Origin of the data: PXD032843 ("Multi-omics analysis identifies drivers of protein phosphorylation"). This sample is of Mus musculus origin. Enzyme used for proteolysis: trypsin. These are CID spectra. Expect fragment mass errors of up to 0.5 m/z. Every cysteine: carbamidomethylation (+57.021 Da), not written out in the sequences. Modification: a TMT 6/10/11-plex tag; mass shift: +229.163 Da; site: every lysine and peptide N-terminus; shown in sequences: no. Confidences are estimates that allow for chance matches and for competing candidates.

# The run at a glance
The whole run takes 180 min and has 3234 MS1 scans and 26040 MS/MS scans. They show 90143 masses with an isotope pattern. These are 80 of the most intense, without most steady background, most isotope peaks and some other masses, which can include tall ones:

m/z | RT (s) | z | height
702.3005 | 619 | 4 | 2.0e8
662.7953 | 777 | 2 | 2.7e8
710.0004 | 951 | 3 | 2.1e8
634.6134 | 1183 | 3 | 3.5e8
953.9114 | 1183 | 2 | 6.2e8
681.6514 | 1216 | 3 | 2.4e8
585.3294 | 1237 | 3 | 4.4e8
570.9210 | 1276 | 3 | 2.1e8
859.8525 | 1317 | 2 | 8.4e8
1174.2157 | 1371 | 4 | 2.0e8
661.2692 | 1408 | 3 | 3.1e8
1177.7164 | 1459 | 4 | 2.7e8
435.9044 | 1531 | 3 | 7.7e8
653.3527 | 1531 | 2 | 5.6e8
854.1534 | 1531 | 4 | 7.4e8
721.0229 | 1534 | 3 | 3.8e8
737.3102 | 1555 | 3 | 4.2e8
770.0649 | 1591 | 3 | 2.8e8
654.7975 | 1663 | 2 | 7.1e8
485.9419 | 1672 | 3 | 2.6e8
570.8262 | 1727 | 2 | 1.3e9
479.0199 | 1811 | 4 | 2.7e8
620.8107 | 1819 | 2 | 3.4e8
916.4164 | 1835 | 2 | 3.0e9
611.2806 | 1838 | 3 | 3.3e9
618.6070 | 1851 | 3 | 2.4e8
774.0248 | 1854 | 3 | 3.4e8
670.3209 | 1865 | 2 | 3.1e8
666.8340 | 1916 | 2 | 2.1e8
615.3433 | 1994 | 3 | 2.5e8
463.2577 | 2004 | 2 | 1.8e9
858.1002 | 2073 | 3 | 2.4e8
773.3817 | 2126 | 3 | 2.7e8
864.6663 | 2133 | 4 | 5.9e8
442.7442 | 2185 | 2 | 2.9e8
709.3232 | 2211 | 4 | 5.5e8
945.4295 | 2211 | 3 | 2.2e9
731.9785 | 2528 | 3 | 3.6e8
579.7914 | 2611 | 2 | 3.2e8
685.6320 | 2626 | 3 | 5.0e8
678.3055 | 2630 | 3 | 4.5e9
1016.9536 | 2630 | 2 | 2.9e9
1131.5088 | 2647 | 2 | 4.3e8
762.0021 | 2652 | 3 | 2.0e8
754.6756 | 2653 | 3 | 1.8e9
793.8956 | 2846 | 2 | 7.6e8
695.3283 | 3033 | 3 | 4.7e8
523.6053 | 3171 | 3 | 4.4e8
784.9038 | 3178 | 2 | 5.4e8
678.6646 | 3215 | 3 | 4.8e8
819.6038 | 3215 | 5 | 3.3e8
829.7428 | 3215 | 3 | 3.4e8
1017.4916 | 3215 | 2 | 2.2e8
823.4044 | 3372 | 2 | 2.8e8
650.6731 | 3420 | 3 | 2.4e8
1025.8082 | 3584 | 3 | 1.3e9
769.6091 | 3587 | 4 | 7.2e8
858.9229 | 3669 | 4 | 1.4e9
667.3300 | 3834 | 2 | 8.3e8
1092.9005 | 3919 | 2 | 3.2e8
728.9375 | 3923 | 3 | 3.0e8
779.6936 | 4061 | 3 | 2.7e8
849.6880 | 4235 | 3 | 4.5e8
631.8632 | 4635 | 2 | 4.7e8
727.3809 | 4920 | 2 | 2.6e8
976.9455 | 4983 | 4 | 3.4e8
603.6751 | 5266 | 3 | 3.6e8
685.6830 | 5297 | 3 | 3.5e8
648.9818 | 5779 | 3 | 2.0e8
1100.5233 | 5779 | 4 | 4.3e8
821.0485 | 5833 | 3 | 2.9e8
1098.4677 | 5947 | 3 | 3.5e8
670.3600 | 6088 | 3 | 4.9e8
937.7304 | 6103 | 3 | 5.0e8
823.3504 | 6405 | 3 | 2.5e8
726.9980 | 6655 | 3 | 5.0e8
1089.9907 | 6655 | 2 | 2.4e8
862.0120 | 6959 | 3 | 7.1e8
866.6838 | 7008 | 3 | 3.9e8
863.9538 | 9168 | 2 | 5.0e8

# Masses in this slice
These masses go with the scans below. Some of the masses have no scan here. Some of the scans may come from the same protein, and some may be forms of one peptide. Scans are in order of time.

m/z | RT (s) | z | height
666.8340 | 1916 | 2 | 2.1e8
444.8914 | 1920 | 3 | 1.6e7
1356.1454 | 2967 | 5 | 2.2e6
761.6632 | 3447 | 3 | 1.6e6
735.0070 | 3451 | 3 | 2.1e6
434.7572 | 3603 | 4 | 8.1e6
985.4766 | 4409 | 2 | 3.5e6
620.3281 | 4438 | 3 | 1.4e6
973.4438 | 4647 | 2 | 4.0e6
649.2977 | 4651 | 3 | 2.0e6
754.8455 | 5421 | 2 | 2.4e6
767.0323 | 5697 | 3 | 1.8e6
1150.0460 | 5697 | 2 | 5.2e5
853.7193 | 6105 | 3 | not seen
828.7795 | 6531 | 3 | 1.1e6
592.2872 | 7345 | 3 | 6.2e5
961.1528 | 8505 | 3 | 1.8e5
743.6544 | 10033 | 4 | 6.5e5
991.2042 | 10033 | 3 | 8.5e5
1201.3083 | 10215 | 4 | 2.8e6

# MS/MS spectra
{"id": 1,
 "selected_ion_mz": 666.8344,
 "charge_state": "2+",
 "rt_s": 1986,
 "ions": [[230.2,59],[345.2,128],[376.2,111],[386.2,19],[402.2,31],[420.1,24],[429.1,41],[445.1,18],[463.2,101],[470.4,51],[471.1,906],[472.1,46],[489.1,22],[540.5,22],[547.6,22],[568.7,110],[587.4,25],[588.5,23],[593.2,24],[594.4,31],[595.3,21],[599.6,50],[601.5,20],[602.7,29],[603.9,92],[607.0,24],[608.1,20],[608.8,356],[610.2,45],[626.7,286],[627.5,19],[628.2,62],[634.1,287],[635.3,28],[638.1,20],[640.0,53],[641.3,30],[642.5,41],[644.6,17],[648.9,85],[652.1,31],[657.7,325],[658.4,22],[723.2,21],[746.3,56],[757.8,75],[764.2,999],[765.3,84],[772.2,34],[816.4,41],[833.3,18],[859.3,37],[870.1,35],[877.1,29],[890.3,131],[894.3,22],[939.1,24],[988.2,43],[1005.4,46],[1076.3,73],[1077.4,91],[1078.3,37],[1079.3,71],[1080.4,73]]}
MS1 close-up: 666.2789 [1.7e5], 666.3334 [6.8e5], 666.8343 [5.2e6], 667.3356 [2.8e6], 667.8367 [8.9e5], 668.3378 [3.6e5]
Leading candidate: DGS(+79.97)PGFSK
Estimated probability: 99%
Source protein: Glycine N-methyltransferase (Gnmt, Q9QXF8)
Annotated peaks: b1 at 345.2, y1 at 376.2, b2 at 402.2, y2 at 463.2, b3-H3PO4 at 471.1, b3-H3PO4 13C at 472.1, y3-NH3 at 593.2, y3 at 610.2, parent-H2O++ at 657.7, b5 at 723.2, y5-H2O at 746.3, y5 at 764.2, y5 13C at 765.3, b6-H3PO4 at 772.2, y6-H3PO4 at 833.3, b7-H3PO4 at 859.3, b6 at 870.1, y7-H3PO4 at 890.3, b7-H2O at 939.1

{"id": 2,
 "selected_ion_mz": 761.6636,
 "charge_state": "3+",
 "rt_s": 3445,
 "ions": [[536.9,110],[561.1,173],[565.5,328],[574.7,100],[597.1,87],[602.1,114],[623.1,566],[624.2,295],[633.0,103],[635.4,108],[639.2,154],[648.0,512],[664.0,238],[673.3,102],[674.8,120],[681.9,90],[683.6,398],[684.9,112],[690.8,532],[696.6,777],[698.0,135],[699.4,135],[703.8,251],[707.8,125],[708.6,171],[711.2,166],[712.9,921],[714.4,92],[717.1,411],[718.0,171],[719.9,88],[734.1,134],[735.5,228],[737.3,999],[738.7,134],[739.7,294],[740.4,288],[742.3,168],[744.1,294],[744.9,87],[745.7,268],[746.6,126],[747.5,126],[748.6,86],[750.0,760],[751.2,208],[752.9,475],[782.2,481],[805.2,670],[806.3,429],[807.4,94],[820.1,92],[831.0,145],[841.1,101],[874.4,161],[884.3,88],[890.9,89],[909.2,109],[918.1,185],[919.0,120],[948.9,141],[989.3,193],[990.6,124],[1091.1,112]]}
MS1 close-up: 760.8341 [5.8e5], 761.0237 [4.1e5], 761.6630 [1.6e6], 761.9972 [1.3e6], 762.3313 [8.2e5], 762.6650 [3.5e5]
Leading candidate: LSGSCAPST(+79.97)GFASQPSS(+79.97)PR
Estimated probability: 25%
Could also be: LSGSCAPSTGFAS(+79.97)QPSS(+79.97)PR, 25%; LSGSCAPS(+79.97)TGFASQPSS(+79.97)PR, 20%; LSGSCAPST(+79.97)GFASQPS(+79.97)SPR, 10%
These differ only in where the modification sits.
Source protein: DNA helicase B (Helb, Q6NVF4), if the peptide is right
Annotated peaks (first sequence): b9-H3PO4++ at 536.9, y5 at 623.1, y5 13C at 624.2, y11++ at 648.0, y13-H3PO4++ or y12++ at 690.8, b5 or y6-NH3 at 734.1, y13++ at 739.7, b6 at 805.2, b6 13C at 806.3, b7-H2O at 884.3, y8 at 909.2, b8 at 989.3

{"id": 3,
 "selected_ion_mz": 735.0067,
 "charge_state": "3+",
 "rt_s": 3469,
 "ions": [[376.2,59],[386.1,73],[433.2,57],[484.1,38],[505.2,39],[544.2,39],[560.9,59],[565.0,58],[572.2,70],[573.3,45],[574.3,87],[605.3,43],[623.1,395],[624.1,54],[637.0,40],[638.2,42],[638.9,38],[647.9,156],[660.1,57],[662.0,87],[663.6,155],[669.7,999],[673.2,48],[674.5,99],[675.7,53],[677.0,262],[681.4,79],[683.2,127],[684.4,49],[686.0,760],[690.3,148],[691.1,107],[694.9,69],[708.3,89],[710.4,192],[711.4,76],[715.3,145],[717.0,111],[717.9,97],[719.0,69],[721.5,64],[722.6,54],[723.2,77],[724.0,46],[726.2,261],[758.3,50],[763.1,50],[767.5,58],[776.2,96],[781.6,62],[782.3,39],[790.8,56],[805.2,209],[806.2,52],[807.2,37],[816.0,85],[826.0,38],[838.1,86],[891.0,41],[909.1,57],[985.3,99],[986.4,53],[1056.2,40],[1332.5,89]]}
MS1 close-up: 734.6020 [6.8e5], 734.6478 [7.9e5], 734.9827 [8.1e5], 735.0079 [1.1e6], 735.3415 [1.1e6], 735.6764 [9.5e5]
Leading candidate: LSGSCAPSTGFASQPSS(+79.97)PR
Estimated probability: 70%
Could also be: LSGSCAPSTGFASQPS(+79.97)SPR, 20%
These differ only in where the modification sits.
Source protein: DNA helicase B (Helb, Q6NVF4)
Annotated peaks (first sequence): y6++ at 376.2, b4 or b10++ at 574.3, y5 at 623.1, y5 13C at 624.1, b11++ at 647.9, b12-H2O++ at 674.5, b12++ at 683.2, y14-H3PO4++ at 686.0, b14++ at 790.8, b6 at 805.2, b6 13C at 806.2, y7 at 838.1, y8 at 909.1, y9 at 1056.2

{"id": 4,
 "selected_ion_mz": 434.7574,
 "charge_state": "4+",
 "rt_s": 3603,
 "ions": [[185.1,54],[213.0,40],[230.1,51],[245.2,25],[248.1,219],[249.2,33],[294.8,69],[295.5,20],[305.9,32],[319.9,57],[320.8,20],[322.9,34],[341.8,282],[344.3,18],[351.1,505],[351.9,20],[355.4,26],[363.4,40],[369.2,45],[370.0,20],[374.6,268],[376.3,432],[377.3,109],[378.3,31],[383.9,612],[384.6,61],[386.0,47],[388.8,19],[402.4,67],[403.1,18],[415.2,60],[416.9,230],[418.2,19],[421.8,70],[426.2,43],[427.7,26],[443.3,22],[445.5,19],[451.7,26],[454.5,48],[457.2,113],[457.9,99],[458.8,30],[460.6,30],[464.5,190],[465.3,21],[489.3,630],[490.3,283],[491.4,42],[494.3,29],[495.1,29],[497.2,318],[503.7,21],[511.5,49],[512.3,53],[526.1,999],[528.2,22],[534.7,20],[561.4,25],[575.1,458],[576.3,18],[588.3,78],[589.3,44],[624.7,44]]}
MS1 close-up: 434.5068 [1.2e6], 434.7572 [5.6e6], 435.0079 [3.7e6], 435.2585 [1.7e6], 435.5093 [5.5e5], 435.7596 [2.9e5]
Leading candidate: EVMEYPGLVLK
Estimated probability: 45%
Source protein: Coiled-coil domain containing 180 (Ccdc180, J3QNE4), if the peptide is right
Annotated peaks: y1 at 376.3, y1 13C at 377.3, y2 at 489.3, y2 13C at 490.3, b8++ at 575.1, y3 at 588.3

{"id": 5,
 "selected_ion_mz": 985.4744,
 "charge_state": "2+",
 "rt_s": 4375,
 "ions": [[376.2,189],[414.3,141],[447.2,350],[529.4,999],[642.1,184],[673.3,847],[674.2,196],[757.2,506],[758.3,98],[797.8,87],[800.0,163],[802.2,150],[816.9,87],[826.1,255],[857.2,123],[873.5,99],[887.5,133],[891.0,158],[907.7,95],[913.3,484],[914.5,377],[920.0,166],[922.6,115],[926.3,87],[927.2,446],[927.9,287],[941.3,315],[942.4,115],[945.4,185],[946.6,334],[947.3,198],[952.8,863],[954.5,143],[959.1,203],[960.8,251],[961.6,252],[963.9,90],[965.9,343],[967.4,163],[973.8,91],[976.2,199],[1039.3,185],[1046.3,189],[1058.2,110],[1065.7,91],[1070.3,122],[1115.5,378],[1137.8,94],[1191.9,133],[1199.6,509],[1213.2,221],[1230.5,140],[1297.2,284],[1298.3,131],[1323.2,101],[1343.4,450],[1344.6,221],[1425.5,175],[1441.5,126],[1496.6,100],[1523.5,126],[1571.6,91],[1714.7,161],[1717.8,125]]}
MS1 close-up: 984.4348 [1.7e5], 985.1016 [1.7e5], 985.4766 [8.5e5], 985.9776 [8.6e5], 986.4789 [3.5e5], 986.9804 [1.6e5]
Leading candidate: ALDIDS(+79.97)DEEPEAK
Estimated probability: 99%
Source protein: Rho guanine nucleotide exchange factor 26 (Arhgef26, D3YYY8)
Annotated peaks: y1 at 376.2, b2 at 414.3, y2 at 447.2, b3 at 529.4, b4 at 642.1, y4 at 673.3, y4 13C at 674.2, b5 at 757.2, b5 13C at 758.3, y5 at 802.2, b7-H3PO4 at 941.3, b7-H3PO4 13C at 942.4, parent-H2O++ at 976.2, b7 at 1039.3, y7 at 1046.3, b8-H3PO4 at 1070.3, y8-H3PO4 at 1115.5, b9-H3PO4 at 1199.6, y8 at 1213.2, y9-H3PO4 at 1230.5, b9 at 1297.2, b9 13C at 1298.3, y10-H3PO4 at 1343.4, y10-H3PO4 13C at 1344.6, b11-H3PO4 at 1425.5, y10 at 1441.5, b12-H3PO4 at 1496.6, b11 at 1523.5, y12-H3PO4 at 1571.6

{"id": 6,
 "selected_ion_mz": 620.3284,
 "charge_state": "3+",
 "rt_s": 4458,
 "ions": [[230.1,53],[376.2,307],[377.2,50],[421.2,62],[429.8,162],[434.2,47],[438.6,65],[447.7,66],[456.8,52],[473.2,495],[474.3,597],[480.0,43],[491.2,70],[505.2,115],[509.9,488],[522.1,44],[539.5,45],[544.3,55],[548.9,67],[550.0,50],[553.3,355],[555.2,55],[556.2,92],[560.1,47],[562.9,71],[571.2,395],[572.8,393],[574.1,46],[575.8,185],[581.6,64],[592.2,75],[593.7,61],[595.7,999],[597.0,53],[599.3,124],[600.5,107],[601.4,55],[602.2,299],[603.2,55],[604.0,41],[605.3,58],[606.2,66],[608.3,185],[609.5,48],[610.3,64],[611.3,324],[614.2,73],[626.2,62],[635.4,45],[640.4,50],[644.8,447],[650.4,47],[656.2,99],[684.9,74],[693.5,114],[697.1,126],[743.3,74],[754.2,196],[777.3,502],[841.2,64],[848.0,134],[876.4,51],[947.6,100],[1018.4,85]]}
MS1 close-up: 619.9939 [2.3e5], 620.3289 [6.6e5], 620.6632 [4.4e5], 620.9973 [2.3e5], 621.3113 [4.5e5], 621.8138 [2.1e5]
Leading candidate: SPLVSYAASGGS(+79.97)PK
Estimated probability: 98%
Source protein: Rho guanine nucleotide exchange factor 26 (Arhgef26, D3YYY8)
Annotated peaks: y1 at 376.2, y1 13C at 377.2, y7++ at 456.8, y2 at 473.2, b7++ at 474.3, b8++ at 509.9, b9++ at 553.3, b10-H2O++ at 572.8, y4-H3PO4 at 599.3, b4-H2O or y10-H2O++ at 608.3, b11++ at 610.3, b4 at 626.2, y3 at 640.4, b12-H3PO4++ at 644.8, y5-H3PO4 at 656.2, b13-H3PO4++ at 693.5, y4 at 697.1, y6-H3PO4 at 743.3, y5 at 754.2, y6 at 841.2, b6 at 876.4, b7 at 947.6, b8 at 1018.4

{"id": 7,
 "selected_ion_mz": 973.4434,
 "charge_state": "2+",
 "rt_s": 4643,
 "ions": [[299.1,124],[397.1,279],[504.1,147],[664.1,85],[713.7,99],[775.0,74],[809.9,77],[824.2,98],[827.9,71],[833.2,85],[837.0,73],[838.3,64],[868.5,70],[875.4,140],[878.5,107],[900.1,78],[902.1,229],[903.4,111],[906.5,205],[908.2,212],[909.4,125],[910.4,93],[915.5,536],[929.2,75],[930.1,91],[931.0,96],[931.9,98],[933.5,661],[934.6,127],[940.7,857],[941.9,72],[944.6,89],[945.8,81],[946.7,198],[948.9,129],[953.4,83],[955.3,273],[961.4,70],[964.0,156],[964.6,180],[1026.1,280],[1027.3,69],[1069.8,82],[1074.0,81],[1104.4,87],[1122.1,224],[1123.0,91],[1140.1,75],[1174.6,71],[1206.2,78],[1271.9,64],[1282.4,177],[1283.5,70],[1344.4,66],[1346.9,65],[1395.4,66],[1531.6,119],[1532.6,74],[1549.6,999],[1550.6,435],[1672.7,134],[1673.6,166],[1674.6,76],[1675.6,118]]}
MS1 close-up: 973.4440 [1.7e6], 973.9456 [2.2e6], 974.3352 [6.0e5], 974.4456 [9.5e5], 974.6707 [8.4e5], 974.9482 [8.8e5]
Leading candidate: S(+79.97)PGLCSDSSLEESLR
Estimated probability: 99%
Source protein: Zinc finger protein 318 (Znf318, Q99PP2)
Annotated peaks: b1 at 397.1, y4 at 504.1, b4 at 664.1, b5 at 824.2, y7 at 833.2, parent-H2O++ at 964.6, b7 at 1026.1, b7 13C at 1027.3, y10-H2O at 1104.4, y11 at 1282.4, y11 13C at 1283.5, b11-H3PO4 at 1344.4, y12 at 1395.4, y14-H2O at 1531.6, y14 at 1549.6, y14 13C at 1550.6, b14-H3PO4 at 1673.6, b14-H3PO4 13C at 1674.6

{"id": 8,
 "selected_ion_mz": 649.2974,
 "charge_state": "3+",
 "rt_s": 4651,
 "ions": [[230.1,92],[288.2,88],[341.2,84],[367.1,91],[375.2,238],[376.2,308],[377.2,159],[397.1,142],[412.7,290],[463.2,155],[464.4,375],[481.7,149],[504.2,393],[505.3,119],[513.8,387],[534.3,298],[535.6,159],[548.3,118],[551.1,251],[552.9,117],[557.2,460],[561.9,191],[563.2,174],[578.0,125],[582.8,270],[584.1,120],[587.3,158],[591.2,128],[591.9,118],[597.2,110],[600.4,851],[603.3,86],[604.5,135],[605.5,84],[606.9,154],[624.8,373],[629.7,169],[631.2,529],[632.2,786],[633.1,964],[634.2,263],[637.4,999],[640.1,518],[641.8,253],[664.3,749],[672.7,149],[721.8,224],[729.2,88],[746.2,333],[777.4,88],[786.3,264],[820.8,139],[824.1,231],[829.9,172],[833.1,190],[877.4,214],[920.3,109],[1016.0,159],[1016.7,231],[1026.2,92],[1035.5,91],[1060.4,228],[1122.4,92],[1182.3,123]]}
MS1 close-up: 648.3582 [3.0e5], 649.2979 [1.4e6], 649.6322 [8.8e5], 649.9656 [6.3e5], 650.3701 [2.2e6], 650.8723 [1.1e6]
The same neutral mass as scan 7, in a different charge state and at about the same time. The peaks in common include that scan's b1, b4, b5, b7, y4 and y7.
Leading candidate: S(+79.97)PGLCSDSSLEESLR
Estimated probability: 99%
Source protein: Zinc finger protein 318 (Znf318, Q99PP2)
Annotated peaks: y2 at 288.2, y3 at 375.2, b1 at 397.1, y4 at 504.2, y4 13C at 505.3, b7++ at 513.8, b8-H2O++ at 548.3, b3 at 551.1, b8++ at 557.2, y10++ at 561.9, b9++ at 600.4, y5 at 633.1, y5 13C at 634.2, y11++ at 641.8, b4 at 664.3, b11-H3PO4++ at 672.7, b11++ at 721.8, y6-NH3 at 729.2, y6 at 746.2, b12-H2O++ at 777.4, b12++ at 786.3, b13-H2O++ at 820.8, b5 at 824.1, b13++ at 829.9, y7 at 833.1, b14-H2O++ at 877.4, y8 at 920.3, b7 at 1026.2, y9 at 1035.5, y10 at 1122.4

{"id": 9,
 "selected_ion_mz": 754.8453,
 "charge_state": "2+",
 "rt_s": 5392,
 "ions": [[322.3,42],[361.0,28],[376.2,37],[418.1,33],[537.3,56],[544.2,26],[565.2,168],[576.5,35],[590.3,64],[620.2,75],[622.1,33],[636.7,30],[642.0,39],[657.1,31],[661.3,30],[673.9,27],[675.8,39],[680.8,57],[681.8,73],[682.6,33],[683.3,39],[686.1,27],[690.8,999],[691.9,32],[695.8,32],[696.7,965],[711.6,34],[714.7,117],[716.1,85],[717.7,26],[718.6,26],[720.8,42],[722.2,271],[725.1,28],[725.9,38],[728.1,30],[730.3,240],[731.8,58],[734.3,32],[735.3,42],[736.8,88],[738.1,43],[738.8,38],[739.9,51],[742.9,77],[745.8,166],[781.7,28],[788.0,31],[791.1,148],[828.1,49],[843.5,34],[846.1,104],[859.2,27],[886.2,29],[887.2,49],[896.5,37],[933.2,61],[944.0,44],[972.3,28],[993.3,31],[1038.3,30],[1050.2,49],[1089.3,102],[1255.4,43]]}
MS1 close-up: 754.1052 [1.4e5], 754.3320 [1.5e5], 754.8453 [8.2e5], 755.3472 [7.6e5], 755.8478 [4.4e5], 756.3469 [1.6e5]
Leading candidate: MGFPEAASS(+79.97)FR
Estimated probability: 60%
Could also be: MGFPEAAS(+79.97)SFR, 35%
These differ only in where the modification sits.
Source protein: Sterol carrier protein 2 (Scp2, P32020)
Annotated peaks (first sequence): b1 at 361.0, b2 at 418.1, b3 at 565.2, y6-H3PO4 at 620.2, parent-H2O++ at 745.8, b5 at 791.1, y8-H3PO4 at 846.1, b7 at 933.2, y8 at 944.0, y9-H3PO4 at 993.3, y10-H3PO4 at 1050.2, b9-H3PO4 at 1089.3

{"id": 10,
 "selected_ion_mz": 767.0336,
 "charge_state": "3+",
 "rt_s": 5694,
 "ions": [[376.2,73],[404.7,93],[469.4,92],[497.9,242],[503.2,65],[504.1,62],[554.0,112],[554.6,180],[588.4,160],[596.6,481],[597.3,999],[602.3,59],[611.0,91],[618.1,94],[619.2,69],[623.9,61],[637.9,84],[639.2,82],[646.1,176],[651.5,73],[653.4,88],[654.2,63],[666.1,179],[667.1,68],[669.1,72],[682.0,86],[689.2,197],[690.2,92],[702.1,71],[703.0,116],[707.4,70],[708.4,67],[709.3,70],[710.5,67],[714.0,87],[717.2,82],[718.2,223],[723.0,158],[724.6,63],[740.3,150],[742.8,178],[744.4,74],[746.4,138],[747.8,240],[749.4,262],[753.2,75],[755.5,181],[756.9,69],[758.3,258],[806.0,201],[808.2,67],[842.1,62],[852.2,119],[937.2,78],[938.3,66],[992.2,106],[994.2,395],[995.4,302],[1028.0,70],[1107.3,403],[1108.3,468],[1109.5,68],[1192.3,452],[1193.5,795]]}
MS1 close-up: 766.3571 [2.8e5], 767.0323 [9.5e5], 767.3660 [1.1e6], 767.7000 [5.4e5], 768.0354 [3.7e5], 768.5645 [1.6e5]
Leading candidate: S(+79.97)LGVAAEGLPDQYADGEAAR
Estimated probability: 99%
Source protein: Glycine N-methyltransferase (Gnmt, Q9QXF8)
Annotated peaks: y5 at 503.2, y11++ at 596.6, y6 at 618.1, b5-H3PO4 at 639.2, y12++ at 653.4, b4 at 666.1, b4 13C at 667.1, y13++ at 682.0, y7 at 689.2, y7 13C at 690.2, y14++ at 746.4, b13-H3PO4++ at 756.9, y8 at 852.2, b7 at 937.2, b8 at 994.2, b8 13C at 995.4, b9 at 1107.3, y11 at 1192.3

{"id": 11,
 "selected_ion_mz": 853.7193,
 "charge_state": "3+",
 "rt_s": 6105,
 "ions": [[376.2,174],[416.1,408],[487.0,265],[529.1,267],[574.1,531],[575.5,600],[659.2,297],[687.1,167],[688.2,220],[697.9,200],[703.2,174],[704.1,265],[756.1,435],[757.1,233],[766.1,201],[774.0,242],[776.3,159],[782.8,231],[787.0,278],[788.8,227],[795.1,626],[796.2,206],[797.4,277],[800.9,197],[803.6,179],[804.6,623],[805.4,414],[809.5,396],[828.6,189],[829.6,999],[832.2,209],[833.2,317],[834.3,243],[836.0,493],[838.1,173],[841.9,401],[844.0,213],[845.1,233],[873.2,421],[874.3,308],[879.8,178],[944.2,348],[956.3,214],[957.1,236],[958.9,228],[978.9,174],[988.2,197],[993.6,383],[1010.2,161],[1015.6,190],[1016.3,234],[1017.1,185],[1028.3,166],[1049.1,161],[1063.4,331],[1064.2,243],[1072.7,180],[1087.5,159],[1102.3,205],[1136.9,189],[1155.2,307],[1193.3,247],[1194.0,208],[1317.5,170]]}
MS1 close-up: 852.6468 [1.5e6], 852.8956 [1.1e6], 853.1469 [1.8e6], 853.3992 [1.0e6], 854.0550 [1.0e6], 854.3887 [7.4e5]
Leading candidate: WLSASVNDDVDT(+79.97)DEESAQLR
Estimated probability: 90%
Source protein: DNA helicase B (Helb, Q6NVF4)
Annotated peaks: y3 at 416.1, y4 at 487.0, b2 at 529.1, y5 at 574.1, b4 at 687.1, y6 at 703.2, y13++ at 787.0, y7 at 832.2, y14++ or y15-H3PO4++ at 844.0, b6 at 873.2, b14-H3PO4++ at 879.8, b15-H3PO4++ at 944.2, b15++ at 993.6, b17-H2O++ or y19-H2O++ at 1063.4, y19++ or b17++ at 1072.7, b18-H3PO4++ at 1087.5, b8 at 1102.3, b19++ at 1193.3

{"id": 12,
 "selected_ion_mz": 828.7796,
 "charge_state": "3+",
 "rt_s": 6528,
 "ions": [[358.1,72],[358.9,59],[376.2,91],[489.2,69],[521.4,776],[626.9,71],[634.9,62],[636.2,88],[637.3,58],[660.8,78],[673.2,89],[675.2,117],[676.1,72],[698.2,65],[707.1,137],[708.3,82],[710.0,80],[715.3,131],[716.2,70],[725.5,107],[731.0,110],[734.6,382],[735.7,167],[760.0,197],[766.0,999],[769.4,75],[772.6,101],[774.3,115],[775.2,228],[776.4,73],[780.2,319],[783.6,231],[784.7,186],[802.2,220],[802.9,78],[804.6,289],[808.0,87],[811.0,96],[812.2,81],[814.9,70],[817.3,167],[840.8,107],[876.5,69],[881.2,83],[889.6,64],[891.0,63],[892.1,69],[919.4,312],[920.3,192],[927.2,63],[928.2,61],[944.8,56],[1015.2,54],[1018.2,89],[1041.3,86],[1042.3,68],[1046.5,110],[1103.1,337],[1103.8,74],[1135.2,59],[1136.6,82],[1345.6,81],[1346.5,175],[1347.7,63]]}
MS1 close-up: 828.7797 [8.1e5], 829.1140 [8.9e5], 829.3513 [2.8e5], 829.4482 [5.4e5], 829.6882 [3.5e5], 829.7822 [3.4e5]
Leading candidate: QKPCS(+79.97)PLSEPDAFLK
Estimated probability: 98%
Source protein: Zinc finger protein 318 (Znf318, Q99PP2)
Annotated peaks: y1 at 376.2, y2 at 489.2, b5-H3PO4++ at 521.4, y3 at 636.2, y10++ at 673.2, b7++ at 675.2, b2-NH3 at 698.2, y4 at 707.1, y4 13C at 708.3, b2 at 715.3, b2 13C at 716.2, b9-H3PO4++ at 734.6, b9-H2O++ at 774.3, b9++ at 783.6, y6 at 919.4, y6 13C at 920.3, y14-H3PO4++ at 1015.2, b5-H3PO4 at 1041.3, b5-H3PO4 13C at 1042.3, y10 at 1345.6

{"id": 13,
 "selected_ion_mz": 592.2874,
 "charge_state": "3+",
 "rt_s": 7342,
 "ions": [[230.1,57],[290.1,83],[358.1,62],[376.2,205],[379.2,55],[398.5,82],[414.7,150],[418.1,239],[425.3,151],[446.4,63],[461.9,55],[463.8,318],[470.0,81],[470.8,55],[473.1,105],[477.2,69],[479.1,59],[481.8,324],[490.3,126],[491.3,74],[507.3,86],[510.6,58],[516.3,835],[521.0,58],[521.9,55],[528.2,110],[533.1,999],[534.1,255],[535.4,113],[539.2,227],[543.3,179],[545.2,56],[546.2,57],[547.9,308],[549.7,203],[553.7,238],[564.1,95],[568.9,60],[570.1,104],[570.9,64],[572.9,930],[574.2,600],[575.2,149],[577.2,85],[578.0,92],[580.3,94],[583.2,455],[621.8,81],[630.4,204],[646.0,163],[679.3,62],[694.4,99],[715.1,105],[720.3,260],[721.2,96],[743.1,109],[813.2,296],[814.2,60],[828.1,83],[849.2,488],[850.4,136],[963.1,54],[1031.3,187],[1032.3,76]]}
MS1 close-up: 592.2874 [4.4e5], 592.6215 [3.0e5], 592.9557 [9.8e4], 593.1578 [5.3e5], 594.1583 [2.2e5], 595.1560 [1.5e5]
Leading candidate: FLTEELS(+79.97)LDQDR
Estimated probability: 99%
Source protein: D-dopachrome decarboxylase (Ddt, O35215)
Annotated peaks: y2 at 290.1, y6-H3PO4++ at 358.1, y7-H3PO4++ at 414.7, y3 at 418.1, b5++ at 425.3, y7++ at 463.8, y8-H3PO4++ at 479.1, b6++ at 481.8, b2 at 490.3, b7-H3PO4++ at 516.3, y8++ at 528.2, y4 at 533.1, y4 13C at 534.1, b8-H3PO4++ at 572.9, b8++ at 621.8, b9-H3PO4++ at 630.4, y5 at 646.0, b9++ at 679.3, b10-H3PO4++ at 694.4, b4 at 720.3, b4 13C at 721.2, b10++ at 743.1, y6 at 813.2, y6 13C at 814.2, b5 at 849.2, b5 13C at 850.4

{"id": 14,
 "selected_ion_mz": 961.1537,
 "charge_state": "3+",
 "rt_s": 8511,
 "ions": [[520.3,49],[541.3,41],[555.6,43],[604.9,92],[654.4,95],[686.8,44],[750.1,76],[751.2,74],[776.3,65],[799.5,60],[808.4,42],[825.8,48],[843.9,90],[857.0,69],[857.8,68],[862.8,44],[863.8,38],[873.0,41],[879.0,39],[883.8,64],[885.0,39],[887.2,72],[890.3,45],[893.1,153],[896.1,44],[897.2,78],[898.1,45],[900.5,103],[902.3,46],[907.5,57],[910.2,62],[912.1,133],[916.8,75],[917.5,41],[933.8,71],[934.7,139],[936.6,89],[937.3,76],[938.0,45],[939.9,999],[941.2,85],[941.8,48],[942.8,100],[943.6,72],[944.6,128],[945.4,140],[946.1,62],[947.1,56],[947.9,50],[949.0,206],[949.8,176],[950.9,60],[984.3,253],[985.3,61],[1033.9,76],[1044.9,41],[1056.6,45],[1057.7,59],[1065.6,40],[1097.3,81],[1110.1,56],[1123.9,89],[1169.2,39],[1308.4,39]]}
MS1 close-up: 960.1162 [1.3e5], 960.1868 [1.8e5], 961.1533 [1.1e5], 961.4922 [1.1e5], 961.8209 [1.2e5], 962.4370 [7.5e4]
Leading candidate: SQRDS(+79.97)LIVVYQDAISFDDSGK
Estimated probability: 80%
Could also be: S(+79.97)QRDSLIVVYQDAISFDDSGK, 20%
These differ only in where the modification sits.
Source protein: Stonin-2 (Ston2, Q8BZ60)
Annotated peaks (first sequence): b8++ at 604.9, b9++ at 654.4, b10-H3PO4++ at 686.8, y5 at 750.1, b12-H3PO4++ at 808.4, b13-H3PO4++ at 843.9, b13++ at 893.1, y6 at 897.2, y6 13C at 898.1, b14-H3PO4++ at 900.5, y15-NH3++ or y15-H2O++ at 934.7, y7 at 984.3, y7 13C at 985.3, y8 at 1097.3, b17++ at 1123.9

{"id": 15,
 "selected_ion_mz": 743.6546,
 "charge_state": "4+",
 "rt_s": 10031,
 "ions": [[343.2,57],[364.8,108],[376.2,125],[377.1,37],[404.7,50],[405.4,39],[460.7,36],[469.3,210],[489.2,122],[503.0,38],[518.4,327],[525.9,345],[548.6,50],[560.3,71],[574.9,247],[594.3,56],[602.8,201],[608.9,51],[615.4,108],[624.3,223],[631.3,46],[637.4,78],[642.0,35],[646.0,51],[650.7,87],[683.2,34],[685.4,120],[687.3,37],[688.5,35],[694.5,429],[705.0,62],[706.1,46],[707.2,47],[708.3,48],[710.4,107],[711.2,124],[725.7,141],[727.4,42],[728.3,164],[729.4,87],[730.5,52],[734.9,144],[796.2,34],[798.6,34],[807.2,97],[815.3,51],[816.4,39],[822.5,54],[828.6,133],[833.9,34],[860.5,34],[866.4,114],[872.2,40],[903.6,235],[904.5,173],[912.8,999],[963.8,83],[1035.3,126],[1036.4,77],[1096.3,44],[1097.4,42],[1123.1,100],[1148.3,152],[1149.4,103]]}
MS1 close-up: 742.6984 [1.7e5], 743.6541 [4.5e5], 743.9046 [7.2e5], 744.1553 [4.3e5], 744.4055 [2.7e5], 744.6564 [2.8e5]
Leading candidate: LPS(+79.97)QGNELPNPSVVLSTNSPAALK
Estimated probability: 99%
Source protein: Rho guanine nucleotide exchange factor 26 (Arhgef26, D3YYY8)
Annotated peaks: b1 at 343.2, y5++ at 364.8, y1 at 376.2, y1 13C at 377.1, y2 at 489.2, b7++ at 518.4, y3 at 560.3, y4 at 631.3, a4 at 707.2, y5-H2O at 710.4, y5-NH3 at 711.2, y5 at 728.3, y5 13C at 729.4, y14++ at 807.2, y6 at 815.3, b14-H3PO4++ at 822.5, y16-H2O++ at 903.6, y16++ at 912.8, b7 at 1035.3, b7 13C at 1036.4, b8 at 1148.3, b8 13C at 1149.4

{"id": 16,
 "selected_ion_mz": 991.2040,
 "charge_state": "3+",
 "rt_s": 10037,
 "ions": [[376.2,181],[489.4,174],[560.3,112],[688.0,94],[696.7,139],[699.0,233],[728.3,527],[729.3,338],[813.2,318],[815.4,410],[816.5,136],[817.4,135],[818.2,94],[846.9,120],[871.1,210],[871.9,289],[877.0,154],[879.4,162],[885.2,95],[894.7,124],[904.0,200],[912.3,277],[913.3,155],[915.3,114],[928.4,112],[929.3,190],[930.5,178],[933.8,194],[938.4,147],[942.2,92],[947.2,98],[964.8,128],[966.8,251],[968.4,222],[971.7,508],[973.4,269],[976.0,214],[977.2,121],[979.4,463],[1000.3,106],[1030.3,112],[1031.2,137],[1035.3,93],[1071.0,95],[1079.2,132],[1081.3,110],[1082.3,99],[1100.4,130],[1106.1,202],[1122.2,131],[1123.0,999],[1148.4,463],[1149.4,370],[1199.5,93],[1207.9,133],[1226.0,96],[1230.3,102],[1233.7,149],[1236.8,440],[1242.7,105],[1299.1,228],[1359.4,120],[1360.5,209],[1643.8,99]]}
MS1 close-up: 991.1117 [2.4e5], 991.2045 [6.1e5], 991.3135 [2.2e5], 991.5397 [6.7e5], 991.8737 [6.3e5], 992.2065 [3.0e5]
The same neutral mass as scan 15, at another charge and at about the same time. The peaks in common include scan 15's b7, b8, y1, y3, y5 and y6.
Leading candidate: LPS(+79.97)QGNELPNPSVVLSTNSPAALK
Estimated probability: 80%
Could also be: LPSQGNELPNPS(+79.97)VVLSTNSPAALK, 10%
These differ only in where the modification sits.
Source protein: Rho guanine nucleotide exchange factor 26 (Arhgef26, D3YYY8)
Annotated peaks (first sequence): y1 at 376.2, y3 at 560.3, y5 at 728.3, y6 at 815.4, y6 13C at 816.5, b15++ at 928.4, y7 at 929.3, b16++ at 971.7, b17-H3PO4++ at 973.4, b7 at 1035.3, b18++ at 1079.2, b19++ at 1123.0, b8 at 1148.4, b8 13C at 1149.4, b10 at 1359.4, b14-H3PO4 at 1643.8

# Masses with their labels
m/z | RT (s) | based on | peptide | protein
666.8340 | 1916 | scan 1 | DGS(+79.97)PGFSK | Gnmt
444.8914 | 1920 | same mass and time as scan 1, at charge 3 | DGS(+79.97)PGFSK | Gnmt
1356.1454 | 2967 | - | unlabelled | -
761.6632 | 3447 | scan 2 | LSGSCAPST(+79.97)GFASQPSS(+79.97)PR (only a guess) | Helb, if the peptide is right
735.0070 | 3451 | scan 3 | LSGSCAPSTGFASQPSS(+79.97)PR (site uncertain) | Helb
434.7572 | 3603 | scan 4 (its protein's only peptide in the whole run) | EVMEYPGLVLK (only a guess) | Ccdc180, if the peptide is right (rests on one peptide)
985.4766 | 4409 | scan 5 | ALDIDS(+79.97)DEEPEAK | Arhgef26
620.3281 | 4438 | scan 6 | SPLVSYAASGGS(+79.97)PK | Arhgef26
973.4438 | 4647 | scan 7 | S(+79.97)PGLCSDSSLEESLR | Znf318
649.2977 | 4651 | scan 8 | S(+79.97)PGLCSDSSLEESLR | Znf318
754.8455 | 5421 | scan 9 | MGFPEAASS(+79.97)FR (site uncertain) | Scp2
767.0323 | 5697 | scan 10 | S(+79.97)LGVAAEGLPDQYADGEAAR | Gnmt
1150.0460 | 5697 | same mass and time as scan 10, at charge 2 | S(+79.97)LGVAAEGLPDQYADGEAAR | Gnmt
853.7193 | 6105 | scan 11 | WLSASVNDDVDT(+79.97)DEESAQLR | Helb
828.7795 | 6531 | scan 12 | QKPCS(+79.97)PLSEPDAFLK | Znf318
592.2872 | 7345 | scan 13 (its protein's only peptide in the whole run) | FLTEELS(+79.97)LDQDR | Ddt (rests on one peptide)
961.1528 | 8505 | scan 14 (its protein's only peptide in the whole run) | SQRDS(+79.97)LIVVYQDAISFDDSGK (site uncertain) | Ston2 (rests on one peptide)
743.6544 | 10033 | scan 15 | LPS(+79.97)QGNELPNPSVVLSTNSPAALK | Arhgef26
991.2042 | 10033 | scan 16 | LPS(+79.97)QGNELPNPSVVLSTNSPAALK (site uncertain) | Arhgef26
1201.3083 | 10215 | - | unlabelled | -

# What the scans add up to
- Scans 1 and 10: 2 peptides of Glycine N-methyltransferase (Gnmt, Q9QXF8). These scans cover residues 10-29 and 231-238 of its 293 residues.
- Scans 3 and 11: 2 peptides of DNA helicase B (Helb, Q6NVF4). These scans cover residues 930-948 and 981-1000 of its 1074 residues. Scan 2 may belong here too.
- Scans 5, 6, 15 and 16: 3 peptides of Rho guanine nucleotide exchange factor 26 (Arhgef26, D3YYY8). These scans cover residues 112-125, 219-242 and 385-397 of its 869 residues.
- Scans 7, 8 and 12: 2 peptides of Zinc finger protein 318 (Znf318, Q99PP2). These scans cover residues 167-181 and 2136-2150 of its 2237 residues.